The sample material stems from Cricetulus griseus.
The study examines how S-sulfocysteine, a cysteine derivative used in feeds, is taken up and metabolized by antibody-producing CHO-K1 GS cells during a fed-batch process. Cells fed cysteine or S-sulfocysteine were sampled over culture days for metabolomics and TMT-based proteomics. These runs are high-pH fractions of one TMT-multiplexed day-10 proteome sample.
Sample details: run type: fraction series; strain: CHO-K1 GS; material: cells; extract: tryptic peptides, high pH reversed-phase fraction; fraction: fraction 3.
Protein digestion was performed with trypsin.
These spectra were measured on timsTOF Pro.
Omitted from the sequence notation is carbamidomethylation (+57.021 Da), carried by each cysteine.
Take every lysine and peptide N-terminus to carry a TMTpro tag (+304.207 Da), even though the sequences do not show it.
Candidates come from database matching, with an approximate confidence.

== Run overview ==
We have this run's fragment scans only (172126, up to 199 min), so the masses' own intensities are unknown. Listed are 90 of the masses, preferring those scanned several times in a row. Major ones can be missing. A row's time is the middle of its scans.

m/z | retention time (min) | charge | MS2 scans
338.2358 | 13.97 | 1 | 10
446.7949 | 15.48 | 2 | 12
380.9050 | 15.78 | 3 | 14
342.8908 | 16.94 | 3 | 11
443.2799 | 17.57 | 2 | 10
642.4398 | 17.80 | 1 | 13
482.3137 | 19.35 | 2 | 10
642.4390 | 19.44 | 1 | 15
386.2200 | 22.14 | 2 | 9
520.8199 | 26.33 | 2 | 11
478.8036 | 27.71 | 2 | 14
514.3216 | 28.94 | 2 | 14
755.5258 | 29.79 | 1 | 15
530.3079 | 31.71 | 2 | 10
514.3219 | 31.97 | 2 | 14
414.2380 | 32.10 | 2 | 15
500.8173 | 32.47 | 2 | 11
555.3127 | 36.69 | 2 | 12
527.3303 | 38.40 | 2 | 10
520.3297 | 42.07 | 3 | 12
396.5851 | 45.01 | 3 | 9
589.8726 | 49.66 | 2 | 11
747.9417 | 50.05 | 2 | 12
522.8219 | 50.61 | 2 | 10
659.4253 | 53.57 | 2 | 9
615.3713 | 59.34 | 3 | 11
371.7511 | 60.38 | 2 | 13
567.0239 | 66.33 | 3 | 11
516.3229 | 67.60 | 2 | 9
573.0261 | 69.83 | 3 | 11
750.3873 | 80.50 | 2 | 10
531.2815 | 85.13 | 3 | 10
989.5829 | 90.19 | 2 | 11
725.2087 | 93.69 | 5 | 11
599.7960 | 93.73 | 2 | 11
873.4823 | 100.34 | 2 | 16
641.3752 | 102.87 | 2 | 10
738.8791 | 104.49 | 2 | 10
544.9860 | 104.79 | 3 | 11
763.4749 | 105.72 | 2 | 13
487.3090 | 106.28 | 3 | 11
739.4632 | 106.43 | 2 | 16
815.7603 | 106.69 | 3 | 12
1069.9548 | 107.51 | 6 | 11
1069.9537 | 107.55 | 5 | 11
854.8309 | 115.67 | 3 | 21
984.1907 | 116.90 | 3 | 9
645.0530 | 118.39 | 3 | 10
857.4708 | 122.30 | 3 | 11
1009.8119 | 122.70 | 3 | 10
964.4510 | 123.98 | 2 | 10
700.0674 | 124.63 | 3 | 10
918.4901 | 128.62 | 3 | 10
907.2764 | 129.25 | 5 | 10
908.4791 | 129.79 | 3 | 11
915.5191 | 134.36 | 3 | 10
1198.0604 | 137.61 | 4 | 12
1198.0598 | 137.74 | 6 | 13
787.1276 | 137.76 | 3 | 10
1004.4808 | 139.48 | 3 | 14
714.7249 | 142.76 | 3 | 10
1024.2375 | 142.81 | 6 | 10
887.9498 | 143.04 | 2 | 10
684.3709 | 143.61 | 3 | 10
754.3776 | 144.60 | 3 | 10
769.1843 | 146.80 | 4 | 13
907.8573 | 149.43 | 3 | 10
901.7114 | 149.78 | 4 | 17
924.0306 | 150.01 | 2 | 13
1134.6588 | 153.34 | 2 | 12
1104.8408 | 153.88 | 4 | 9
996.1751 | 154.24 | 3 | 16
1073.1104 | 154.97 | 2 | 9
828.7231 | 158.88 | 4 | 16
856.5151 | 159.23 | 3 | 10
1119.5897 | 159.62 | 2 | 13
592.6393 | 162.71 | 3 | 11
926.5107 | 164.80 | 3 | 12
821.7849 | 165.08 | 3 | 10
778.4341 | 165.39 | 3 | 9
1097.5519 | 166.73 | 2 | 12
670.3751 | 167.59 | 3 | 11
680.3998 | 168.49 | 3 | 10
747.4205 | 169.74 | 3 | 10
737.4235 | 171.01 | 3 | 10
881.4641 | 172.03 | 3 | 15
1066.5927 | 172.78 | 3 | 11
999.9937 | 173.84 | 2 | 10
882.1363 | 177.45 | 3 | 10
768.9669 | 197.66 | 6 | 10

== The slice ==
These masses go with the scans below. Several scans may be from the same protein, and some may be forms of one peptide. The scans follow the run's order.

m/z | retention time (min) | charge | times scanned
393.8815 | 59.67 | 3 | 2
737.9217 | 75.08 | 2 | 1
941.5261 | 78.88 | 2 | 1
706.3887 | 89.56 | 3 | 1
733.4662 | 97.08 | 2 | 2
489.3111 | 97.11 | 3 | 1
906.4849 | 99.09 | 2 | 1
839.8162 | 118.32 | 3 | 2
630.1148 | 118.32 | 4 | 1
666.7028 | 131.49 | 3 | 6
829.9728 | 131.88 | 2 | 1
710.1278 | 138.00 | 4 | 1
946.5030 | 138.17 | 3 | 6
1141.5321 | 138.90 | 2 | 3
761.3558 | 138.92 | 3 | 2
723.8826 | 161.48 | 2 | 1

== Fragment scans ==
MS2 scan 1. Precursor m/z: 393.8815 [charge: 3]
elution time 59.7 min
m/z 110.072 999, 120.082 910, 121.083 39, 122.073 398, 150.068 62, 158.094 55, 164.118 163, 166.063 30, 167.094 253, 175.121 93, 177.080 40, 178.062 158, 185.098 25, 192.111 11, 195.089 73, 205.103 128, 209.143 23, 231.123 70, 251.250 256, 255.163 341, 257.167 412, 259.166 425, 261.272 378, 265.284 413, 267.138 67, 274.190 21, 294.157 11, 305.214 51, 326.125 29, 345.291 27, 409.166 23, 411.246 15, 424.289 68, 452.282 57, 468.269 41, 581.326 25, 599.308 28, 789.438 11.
Marked peaks: 110.07: imm. H | 120.08: imm. F | 158.09: y1-NH3 | 175.12: y1 | 274.19: y2 | 294.16: internal GHV | 305.21: whole tag | 411.25: y3 | 424.29: a1 | 452.28: b1 | 468.27: y4 | 581.33: b2 | 599.31: y5
Call: FEMGHVR, probability 0.99
Protein: Procollagen-lysine,2-oxoglutarate 5-dioxygenase 1 (Plod1, A0A9J7GPM7)

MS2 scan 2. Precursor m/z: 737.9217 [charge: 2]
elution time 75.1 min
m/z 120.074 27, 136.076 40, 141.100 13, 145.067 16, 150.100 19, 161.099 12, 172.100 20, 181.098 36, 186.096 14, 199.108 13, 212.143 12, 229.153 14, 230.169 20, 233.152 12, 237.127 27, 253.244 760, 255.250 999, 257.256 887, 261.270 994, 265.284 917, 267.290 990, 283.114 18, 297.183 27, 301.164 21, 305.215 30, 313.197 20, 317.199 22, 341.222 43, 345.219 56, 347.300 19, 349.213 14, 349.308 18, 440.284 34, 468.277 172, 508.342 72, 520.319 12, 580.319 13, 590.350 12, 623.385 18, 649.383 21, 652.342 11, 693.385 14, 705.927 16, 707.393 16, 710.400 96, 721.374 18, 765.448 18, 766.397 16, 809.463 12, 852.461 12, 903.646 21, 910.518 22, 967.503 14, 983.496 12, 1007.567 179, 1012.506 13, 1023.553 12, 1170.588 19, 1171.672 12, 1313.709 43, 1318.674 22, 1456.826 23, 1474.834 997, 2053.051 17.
Marked peaks: 136.08: imm. Y | 305.22: whole tag | 440.28: a1 | 468.28: b1 | 508.34: y2 | 710.40: y4 | 765.45: b4 | 809.46: y5 | 910.52: y6 | 967.50: b6 | 1007.57: y7 | 1474.83: prec
Call: YPTVSDGK, probability 0.90
Protein: Procollagen-lysine,2-oxoglutarate 5-dioxygenase 1 (Plod1, A0A9J7GPM7)

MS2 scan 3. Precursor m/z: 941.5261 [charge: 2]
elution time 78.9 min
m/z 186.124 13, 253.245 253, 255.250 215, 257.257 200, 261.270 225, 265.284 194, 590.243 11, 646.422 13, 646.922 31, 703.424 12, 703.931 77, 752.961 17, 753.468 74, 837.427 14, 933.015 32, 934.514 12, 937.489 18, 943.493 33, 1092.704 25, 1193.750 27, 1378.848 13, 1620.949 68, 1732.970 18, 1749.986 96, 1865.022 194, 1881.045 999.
Marked peaks: 590.24: y5 | 646.92: b6²⁺ | 703.93: b7²⁺ | 753.47: b8²⁺ | 933.02: prec-NH3²⁺ | 1092.70: b4 | 1193.75: b5 | 1620.95: b9 | 1732.97: b10-NH3 | 1749.99: b10
Call: KNLQTVNVDEN, probability 0.99
Protein: Large ribosomal subunit protein eL31 (Rpl31, G3HHK3)

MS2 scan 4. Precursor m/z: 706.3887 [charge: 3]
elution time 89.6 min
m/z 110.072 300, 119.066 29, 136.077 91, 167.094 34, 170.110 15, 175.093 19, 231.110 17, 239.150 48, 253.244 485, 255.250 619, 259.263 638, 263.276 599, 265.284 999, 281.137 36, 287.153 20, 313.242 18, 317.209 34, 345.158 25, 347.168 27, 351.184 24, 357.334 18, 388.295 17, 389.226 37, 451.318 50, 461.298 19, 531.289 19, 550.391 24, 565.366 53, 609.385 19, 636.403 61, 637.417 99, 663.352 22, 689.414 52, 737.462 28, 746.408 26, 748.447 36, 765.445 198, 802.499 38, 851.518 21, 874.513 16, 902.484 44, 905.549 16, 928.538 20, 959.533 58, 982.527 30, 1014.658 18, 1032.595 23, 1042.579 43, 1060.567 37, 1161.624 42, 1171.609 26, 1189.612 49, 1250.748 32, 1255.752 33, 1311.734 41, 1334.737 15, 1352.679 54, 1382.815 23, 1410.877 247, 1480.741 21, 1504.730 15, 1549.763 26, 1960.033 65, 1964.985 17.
Marked peaks: 110.07: imm. H | 136.08: imm. Y | 451.32: y1 | 550.39: y2 | 565.37: b2 | 636.40: b3 | 637.42: y3 | 748.45: y4-NH3 | 765.45: b4 | 928.54: y5 | 959.53: b6 | 1042.58: b7-H2O | 1060.57: b7 | 1161.62: a8 | 1171.61: b8-H2O | 1189.61: b8 | 1352.68: b9 | 1480.74: b10 | 1549.76: b11-H2O
Call: FLAEHGTEYQSVK, probability 0.99
Protein: Procollagen-lysine,2-oxoglutarate 5-dioxygenase 1 (Plod1, A0A9J7GPM7)

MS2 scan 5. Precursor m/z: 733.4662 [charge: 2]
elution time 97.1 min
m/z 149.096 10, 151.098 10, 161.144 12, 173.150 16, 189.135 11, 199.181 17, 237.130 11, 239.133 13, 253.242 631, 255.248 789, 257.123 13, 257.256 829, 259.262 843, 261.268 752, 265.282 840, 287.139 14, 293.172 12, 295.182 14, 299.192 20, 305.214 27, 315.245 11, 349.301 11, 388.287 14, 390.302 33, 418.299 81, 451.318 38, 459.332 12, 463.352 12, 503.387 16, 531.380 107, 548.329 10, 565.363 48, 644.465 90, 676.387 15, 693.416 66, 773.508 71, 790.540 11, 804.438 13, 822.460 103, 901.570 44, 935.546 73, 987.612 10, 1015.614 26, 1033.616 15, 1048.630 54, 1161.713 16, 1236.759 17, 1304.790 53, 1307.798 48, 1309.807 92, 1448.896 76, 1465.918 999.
Marked peaks: 305.21: whole tag | 390.30: a1 | 418.30: b1 | 451.32: y1 | 503.39: a2 | 531.38: b2 | 548.33: y2-NH3 | 565.36: y2 | 644.47: b3 | 676.39: y3-NH3 | 693.42: y3 | 773.51: b4 | 822.46: y4 | 901.57: b5 | 935.55: y5 | 987.61: a6 | 1015.61: b6 | 1048.63: y6 | 1465.92: prec
Call: LLIEQNK, probability 0.90
Protein: Procollagen-lysine,2-oxoglutarate 5-dioxygenase 1 (Plod1, A0A9J7GPM7)

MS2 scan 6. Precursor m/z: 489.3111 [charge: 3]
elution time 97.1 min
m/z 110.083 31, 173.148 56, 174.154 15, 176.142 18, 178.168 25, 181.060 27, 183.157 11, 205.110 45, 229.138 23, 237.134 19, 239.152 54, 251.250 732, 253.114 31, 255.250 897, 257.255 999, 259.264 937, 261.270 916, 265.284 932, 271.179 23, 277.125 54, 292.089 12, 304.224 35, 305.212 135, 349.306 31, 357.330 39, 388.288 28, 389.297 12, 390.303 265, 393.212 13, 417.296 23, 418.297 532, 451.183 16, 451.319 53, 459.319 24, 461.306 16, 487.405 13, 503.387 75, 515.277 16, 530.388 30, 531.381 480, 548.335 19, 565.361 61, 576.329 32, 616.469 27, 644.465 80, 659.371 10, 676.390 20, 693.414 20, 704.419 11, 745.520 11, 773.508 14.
Same neutral mass as scan 5, in a different charge state and at about the same time. Shared peaks include that scan's b1, b2, b3, b4, y1, y2 and y3.
Marked peaks: 305.21: whole tag | 390.30: a1 | 418.30: b1 | 451.32: y1 | 503.39: a2 | 531.38: b2 | 548.34: y2-NH3 | 565.36: y2 | 616.47: a3 | 644.47: b3 | 676.39: y3-NH3 | 693.41: y3 | 773.51: b4
Call: LLIEQNK, probability 0.99
Protein: Procollagen-lysine,2-oxoglutarate 5-dioxygenase 1 (Plod1, A0A9J7GPM7)

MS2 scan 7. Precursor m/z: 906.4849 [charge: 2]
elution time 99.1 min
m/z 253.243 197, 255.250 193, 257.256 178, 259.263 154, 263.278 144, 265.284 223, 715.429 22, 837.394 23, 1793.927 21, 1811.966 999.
Marked peaks: 715.43: y3 | 837.39: b5 | 1811.97: prec
Call: SDSDQLFYTK, probability 0.60
Protein: Procollagen-lysine,2-oxoglutarate 5-dioxygenase 1 (Plod1, A0A9J7GPM7), if the peptide is right

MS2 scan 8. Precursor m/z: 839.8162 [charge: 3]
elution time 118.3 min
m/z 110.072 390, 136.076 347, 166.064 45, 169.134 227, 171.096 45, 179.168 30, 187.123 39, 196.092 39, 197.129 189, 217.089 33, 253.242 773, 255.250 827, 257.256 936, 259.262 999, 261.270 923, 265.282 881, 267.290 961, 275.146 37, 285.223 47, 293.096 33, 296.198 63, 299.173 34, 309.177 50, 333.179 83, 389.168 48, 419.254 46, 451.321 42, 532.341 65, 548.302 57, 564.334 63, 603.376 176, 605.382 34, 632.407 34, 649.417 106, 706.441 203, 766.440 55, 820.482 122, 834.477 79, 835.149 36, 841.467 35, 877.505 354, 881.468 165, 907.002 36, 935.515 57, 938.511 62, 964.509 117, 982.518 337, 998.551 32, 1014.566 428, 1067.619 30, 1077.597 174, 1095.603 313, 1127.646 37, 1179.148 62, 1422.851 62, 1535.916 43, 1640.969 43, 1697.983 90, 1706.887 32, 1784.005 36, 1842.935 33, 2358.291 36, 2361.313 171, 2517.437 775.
Marked peaks: 110.07: imm. H | 136.08: imm. Y | 296.20: internal PVV | 419.25: b1 | 451.32: y1 | 532.34: b2 | 564.33: y8²⁺ | 603.38: b3 | 649.42: y3 | 706.44: y4 | 766.44: b4 | 820.48: y5 | 877.51: y6 | 881.47: b5 | 964.51: b6-H2O | 982.52: b6 | 1014.57: y7 | 1077.60: b7-H2O | 1095.60: b7 | 1127.65: y8 | 1422.85: y11 | 1535.92: y12 | 1697.98: b13 | 2517.44: prec
Call: NLAYDTLPVVIHGNGPTK, probability 0.99
Protein: Procollagen-lysine,2-oxoglutarate 5-dioxygenase 1 (Plod1, A0A9J7GPM7)

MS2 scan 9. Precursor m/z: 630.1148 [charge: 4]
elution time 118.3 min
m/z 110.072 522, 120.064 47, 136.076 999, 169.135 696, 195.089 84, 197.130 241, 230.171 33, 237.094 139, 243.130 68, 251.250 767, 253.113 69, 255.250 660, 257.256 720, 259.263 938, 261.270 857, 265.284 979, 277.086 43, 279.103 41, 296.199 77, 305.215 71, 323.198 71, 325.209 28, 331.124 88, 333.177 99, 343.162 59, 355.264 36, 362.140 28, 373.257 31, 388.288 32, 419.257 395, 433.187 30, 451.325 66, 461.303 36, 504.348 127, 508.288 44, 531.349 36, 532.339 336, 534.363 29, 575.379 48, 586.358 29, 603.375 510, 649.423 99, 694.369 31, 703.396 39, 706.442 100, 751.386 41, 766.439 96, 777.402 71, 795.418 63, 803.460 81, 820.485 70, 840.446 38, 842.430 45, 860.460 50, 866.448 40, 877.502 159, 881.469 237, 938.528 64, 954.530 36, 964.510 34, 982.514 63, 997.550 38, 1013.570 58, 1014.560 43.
Same neutral mass as scan 8, at another charge and at about the same time. Recurring here: that scan's b5, b6, y1, y3, y4, y5, y6 and y7.
Marked peaks: 110.07: imm. H | 136.08: imm. Y | 305.22: whole tag | 325.21: y3²⁺ | 419.26: b1 | 451.33: y1 | 504.35: a2 | 532.34: b2 | 534.36: y2-H2O | 575.38: a3 | 586.36: b3-NH3 | 603.38: b3 | 649.42: y3 | 703.40: y11-NH3²⁺ | 706.44: y4 | 766.44: b4 | 803.46: y5-NH3 | 820.49: y5 | 877.50: y6 | 881.47: b5 | 964.51: b6-H2O | 982.51: b6 | 997.55: y7-NH3 | 1014.56: y7
Call: NLAYDTLPVVIHGNGPTK, probability 0.99
Protein: Procollagen-lysine,2-oxoglutarate 5-dioxygenase 1 (Plod1, A0A9J7GPM7)

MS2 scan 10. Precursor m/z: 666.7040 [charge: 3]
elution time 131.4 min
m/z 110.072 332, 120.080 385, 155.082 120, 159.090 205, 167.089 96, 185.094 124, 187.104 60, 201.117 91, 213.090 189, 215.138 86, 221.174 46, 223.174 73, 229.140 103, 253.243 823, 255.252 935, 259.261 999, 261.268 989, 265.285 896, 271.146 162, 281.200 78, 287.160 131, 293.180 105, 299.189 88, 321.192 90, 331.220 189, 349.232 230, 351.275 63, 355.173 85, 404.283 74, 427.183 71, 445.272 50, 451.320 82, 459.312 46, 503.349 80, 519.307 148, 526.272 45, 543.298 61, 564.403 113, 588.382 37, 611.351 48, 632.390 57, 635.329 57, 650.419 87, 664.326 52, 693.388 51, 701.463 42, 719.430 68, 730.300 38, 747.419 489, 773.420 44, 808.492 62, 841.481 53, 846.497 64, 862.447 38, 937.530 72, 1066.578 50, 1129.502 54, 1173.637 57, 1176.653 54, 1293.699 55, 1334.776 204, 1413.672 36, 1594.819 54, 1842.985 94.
Marked peaks: 120.08: imm. F | 331.22: y2 | 404.28: b1 | 503.35: b2 | 526.27: y4-NH3 | 543.30: y4 | 650.42: b3 | 808.49: b5 | 937.53: b6 | 1066.58: b7 | 1594.82: y13
Call: VVFSAEELIYPDRR, probability 0.90
Protein: Procollagen-lysine,2-oxoglutarate 5-dioxygenase 1 (Plod1, A0A9J7GPM7)
Probable co-eluting peptide: VDIDVPDVDVHGPDWHLK (4+), giving 451.32: y1 | 519.31: b2 | 564.40: y2 | 632.39: b3 | 701.46: y3 | 747.42: b4 | 1293.70: y8

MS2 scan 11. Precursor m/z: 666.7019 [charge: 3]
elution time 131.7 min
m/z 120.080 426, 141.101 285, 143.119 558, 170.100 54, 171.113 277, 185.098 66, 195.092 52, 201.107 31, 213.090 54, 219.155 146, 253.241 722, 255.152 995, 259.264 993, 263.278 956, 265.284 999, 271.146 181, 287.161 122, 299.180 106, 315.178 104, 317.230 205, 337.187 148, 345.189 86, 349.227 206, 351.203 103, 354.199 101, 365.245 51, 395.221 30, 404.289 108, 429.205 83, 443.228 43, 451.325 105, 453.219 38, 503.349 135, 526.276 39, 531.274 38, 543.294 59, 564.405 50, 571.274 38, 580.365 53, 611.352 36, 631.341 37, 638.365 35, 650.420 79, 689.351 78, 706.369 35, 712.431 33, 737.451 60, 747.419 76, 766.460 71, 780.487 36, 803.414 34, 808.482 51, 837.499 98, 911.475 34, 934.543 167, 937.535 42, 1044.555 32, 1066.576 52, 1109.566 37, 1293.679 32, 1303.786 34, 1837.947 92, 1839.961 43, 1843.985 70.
The same precursor as scan 10 and at about the same time. The peaks in common include scan 10's b1, b2, b3, b5, b6, b7 and y4.
Marked peaks: 120.08: imm. F | 404.29: b1 | 503.35: b2 | 526.28: y4-NH3 | 543.29: y4 | 631.34: y10²⁺ | 650.42: b3 | 706.37: y5 | 737.45: b4 | 808.48: b5 | 937.54: b6 | 1044.56: y8-NH3 | 1066.58: b7
Call: VVFSAEELIYPDRR, probability 0.90
Protein: Procollagen-lysine,2-oxoglutarate 5-dioxygenase 1 (Plod1, A0A9J7GPM7)

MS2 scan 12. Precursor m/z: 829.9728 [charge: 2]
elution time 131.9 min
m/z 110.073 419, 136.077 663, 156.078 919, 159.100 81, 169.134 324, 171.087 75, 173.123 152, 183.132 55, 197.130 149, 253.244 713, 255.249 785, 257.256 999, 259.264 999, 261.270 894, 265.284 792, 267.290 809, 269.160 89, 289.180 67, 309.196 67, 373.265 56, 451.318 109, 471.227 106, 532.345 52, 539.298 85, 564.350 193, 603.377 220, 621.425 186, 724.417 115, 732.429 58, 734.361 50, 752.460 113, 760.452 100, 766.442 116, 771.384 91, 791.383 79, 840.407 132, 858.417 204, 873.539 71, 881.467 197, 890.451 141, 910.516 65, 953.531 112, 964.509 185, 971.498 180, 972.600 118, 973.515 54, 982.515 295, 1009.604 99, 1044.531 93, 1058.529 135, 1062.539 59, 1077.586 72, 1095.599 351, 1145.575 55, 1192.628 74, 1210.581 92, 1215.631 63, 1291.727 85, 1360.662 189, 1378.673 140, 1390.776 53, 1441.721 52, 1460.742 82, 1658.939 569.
Compared with scan 8, the neutral mass is about 858.50 Da lighter. Shared peaks include that scan's b2, b3, b4, b5, b6 and b7. Moved by the same mass: that scan's y11 to 564.35 (y5 here).
Marked peaks: 110.07: imm. H | 136.08: imm. Y | 156.08: y1 | 269.16: y2 | 532.35: b2 | 564.35: y5 | 603.38: b3 | 766.44: b4 | 881.47: b5 | 964.51: b6-H2O | 982.52: b6 | 1077.59: b7-H2O | 1095.60: b7 | 1291.73: b9 | 1390.78: b10 | 1658.94: prec
Call: NLAYDTLPVVIH, probability 0.99
Protein: Procollagen-lysine,2-oxoglutarate 5-dioxygenase 1 (Plod1, A0A9J7GPM7)

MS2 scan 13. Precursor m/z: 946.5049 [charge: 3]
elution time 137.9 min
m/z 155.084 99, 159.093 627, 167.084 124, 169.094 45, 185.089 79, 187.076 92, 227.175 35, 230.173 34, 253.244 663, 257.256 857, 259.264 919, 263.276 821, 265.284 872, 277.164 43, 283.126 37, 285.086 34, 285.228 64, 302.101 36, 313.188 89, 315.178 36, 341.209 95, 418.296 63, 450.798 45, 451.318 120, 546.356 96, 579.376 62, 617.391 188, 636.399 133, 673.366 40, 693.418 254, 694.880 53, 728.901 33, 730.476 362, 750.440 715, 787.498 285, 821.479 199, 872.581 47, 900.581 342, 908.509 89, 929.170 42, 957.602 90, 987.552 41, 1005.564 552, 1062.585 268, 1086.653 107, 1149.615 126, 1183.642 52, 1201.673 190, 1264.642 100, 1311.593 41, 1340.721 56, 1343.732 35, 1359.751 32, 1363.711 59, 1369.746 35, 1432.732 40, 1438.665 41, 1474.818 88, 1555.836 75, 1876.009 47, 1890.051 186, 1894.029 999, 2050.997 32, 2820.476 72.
Marked peaks: 159.09: imm. W | 313.19: internal QAL | 418.30: b1 | 451.32: y1 | 546.36: b2 | 579.38: y2 | 617.39: b3 | 636.40: y3 | 693.42: y4 | 730.48: b4 | 750.44: y5 | 787.50: b5 | 821.48: y6 | 872.58: a6 | 900.58: b6 | 908.51: y7 | 957.60: b7 | 987.55: y8-H2O | 1005.56: y8 | 1062.59: y9 | 1086.65: b8 | 1149.62: y10 | 1201.67: b9 | 1264.64: y11 | 1363.71: y12 | 1369.75: b10-H2O | 1432.73: y13-H2O | 1555.84: b12-H2O | 2051.00: y18
Call: IQALGLGEDWSVDSGPSAGGGQK, probability 0.99
Protein: Procollagen-lysine,2-oxoglutarate 5-dioxygenase 1 (Plod1, A0A9J7GPM7)

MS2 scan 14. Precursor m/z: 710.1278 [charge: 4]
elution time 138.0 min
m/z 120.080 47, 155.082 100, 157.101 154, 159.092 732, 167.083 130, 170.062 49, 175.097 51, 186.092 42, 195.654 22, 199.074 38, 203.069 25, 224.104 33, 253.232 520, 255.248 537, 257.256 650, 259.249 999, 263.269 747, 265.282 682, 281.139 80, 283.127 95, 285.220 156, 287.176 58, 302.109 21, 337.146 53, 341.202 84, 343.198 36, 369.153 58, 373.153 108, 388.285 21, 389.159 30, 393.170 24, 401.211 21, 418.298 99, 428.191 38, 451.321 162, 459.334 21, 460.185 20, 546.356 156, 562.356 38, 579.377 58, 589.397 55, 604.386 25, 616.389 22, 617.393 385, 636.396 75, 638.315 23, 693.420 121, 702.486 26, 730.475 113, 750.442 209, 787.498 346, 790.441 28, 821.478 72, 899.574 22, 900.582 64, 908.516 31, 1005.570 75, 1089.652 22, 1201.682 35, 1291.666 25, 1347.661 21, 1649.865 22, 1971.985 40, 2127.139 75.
Same neutral mass as scan 13, in a different charge state and at about the same time. Recurring here: that scan's y1, y2, y3, y4, y5, y6, y7 and y8.
Marked peaks: 159.09: imm. W | 418.30: b1 | 451.32: y1 | 546.36: b2 | 562.36: y2-NH3 | 579.38: y2 | 589.40: a3 | 617.39: b3 | 636.40: y3 | 693.42: y4 | 702.49: a4 | 730.48: b4 | 750.44: y5 | 787.50: b5 | 821.48: y6 | 900.58: b6 | 908.52: y7 | 1005.57: y8 | 1201.68: b9
Call: IQALGLGEDWSVDSGPSAGGGQK, probability 0.99
Protein: Procollagen-lysine,2-oxoglutarate 5-dioxygenase 1 (Plod1, A0A9J7GPM7)

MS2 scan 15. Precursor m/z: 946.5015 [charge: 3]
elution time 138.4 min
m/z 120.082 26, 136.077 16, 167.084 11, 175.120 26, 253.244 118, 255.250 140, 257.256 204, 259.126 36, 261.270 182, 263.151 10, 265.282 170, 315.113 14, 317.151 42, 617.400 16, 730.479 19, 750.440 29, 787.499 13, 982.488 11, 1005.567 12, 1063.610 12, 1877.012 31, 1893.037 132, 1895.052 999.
Same neutral mass as scan 14, in a different charge state and at about the same time. Recurring here: that scan's b3, b4, b5, y5 and y8.
Marked peaks: 617.40: b3 | 730.48: b4 | 750.44: y5 | 787.50: b5 | 1005.57: y8
Call: IQALGLGEDWSVDSGPSAGGGQK, probability 0.60
Protein: Procollagen-lysine,2-oxoglutarate 5-dioxygenase 1 (Plod1, A0A9J7GPM7), if the peptide is right

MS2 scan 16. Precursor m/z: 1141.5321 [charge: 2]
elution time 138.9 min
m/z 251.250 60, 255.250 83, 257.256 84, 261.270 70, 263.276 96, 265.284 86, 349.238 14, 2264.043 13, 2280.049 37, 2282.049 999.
Marked peaks: 2282.05: prec
Call: FWTFETGCTVCDEGLR, probability 0.60
Protein: Procollagen-lysine,2-oxoglutarate 5-dioxygenase 1 (Plod1, A0A9J7GPM7), if the peptide is right

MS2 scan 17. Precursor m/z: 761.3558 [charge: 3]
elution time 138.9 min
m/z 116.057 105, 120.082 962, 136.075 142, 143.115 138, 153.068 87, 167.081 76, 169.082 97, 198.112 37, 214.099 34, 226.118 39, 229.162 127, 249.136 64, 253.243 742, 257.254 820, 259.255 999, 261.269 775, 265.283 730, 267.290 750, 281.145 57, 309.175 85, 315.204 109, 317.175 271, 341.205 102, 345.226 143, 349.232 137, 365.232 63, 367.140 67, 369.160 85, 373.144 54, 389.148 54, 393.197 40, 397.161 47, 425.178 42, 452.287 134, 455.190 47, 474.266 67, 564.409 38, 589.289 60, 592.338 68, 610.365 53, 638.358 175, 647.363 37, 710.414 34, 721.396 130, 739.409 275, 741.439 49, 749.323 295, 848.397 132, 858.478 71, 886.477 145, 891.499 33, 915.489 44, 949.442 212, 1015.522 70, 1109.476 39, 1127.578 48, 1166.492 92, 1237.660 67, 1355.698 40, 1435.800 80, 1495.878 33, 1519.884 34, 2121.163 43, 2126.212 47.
Marked peaks: 120.08: imm. F | 345.23: y3 | 452.29: b1 | 474.27: y4 | 589.29: y5 | 610.37: a2 | 638.36: b2 | 721.40: b3-H2O | 739.41: b3 | 749.32: y6 | 848.40: y7 | 858.48: a4 | 886.48: b4 | 949.44: y8 | 1015.52: b5 | 1109.48: y9 | 1166.49: y10
Call: FWTFETGCTVCDEGLR, probability 0.99
Protein: Procollagen-lysine,2-oxoglutarate 5-dioxygenase 1 (Plod1, A0A9J7GPM7)

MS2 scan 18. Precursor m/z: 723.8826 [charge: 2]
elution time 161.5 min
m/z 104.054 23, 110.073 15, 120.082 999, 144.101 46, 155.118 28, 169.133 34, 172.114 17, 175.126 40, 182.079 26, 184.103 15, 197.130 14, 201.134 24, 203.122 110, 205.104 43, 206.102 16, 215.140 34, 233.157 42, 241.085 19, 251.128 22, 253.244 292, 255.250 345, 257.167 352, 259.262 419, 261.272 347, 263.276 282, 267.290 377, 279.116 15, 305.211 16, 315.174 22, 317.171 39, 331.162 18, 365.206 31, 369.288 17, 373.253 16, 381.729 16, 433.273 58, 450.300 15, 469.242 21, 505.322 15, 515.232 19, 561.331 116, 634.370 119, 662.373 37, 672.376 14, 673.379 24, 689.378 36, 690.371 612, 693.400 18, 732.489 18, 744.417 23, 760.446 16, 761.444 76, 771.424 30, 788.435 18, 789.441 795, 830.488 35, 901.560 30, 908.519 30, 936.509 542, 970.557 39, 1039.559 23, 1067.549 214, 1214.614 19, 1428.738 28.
Marked peaks: 104.05: imm. M | 120.08: imm. F | 215.14: y2-H2O | 279.12: internal FM | 305.21: whole tag | 433.27: b1 | 561.33: b2 | 662.37: a3 | 690.37: b3 | 761.44: a4 | 771.42: b4-H2O | 789.44: b4 | 908.52: a5 | 936.51: b5 | 1039.56: a6 | 1067.55: b6 | 1214.61: b7
Call: QQEVFMFLT, probability 0.99
Protein: Procollagen-lysine,2-oxoglutarate 5-dioxygenase 1 (Plod1, A0A9J7GPM7)

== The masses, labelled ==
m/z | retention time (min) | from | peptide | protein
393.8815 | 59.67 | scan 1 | FEMGHVR | Plod1
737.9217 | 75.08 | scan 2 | YPTVSDGK | Plod1
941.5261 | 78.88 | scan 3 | KNLQTVNVDEN | Rpl31
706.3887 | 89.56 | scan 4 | FLAEHGTEYQSVK | Plod1
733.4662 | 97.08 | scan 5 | LLIEQNK | Plod1
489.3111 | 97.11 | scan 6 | LLIEQNK | Plod1
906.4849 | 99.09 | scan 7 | SDSDQLFYTK (uncertain) | Plod1, if the peptide is right
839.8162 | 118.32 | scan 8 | NLAYDTLPVVIHGNGPTK | Plod1
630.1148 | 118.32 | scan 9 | NLAYDTLPVVIHGNGPTK | Plod1
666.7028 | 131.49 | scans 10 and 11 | VVFSAEELIYPDRR | Plod1
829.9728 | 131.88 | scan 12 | NLAYDTLPVVIH | Plod1
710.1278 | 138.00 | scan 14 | IQALGLGEDWSVDSGPSAGGGQK | Plod1
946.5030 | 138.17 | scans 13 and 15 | IQALGLGEDWSVDSGPSAGGGQK | Plod1
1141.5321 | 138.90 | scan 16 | FWTFETGCTVCDEGLR (uncertain) | Plod1, if the peptide is right
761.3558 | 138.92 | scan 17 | FWTFETGCTVCDEGLR | Plod1
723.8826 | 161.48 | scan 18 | QQEVFMFLT | Plod1

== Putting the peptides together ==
- Scans 1, 2, 4, 5, 6, 8, 9, 10, 11, 12, 13, 14, 17 and 18: 10 peptides of Procollagen-lysine,2-oxoglutarate 5-dioxygenase 1 (Plod1, A0A9J7GPM7). These scans cover residues 55-77, 124-137, 142-149, 228-234, 237-254, 267-282, 343-355, 402-408 and 496-504 of its 734 residues. Scans 7, 15 and 16 may belong here too.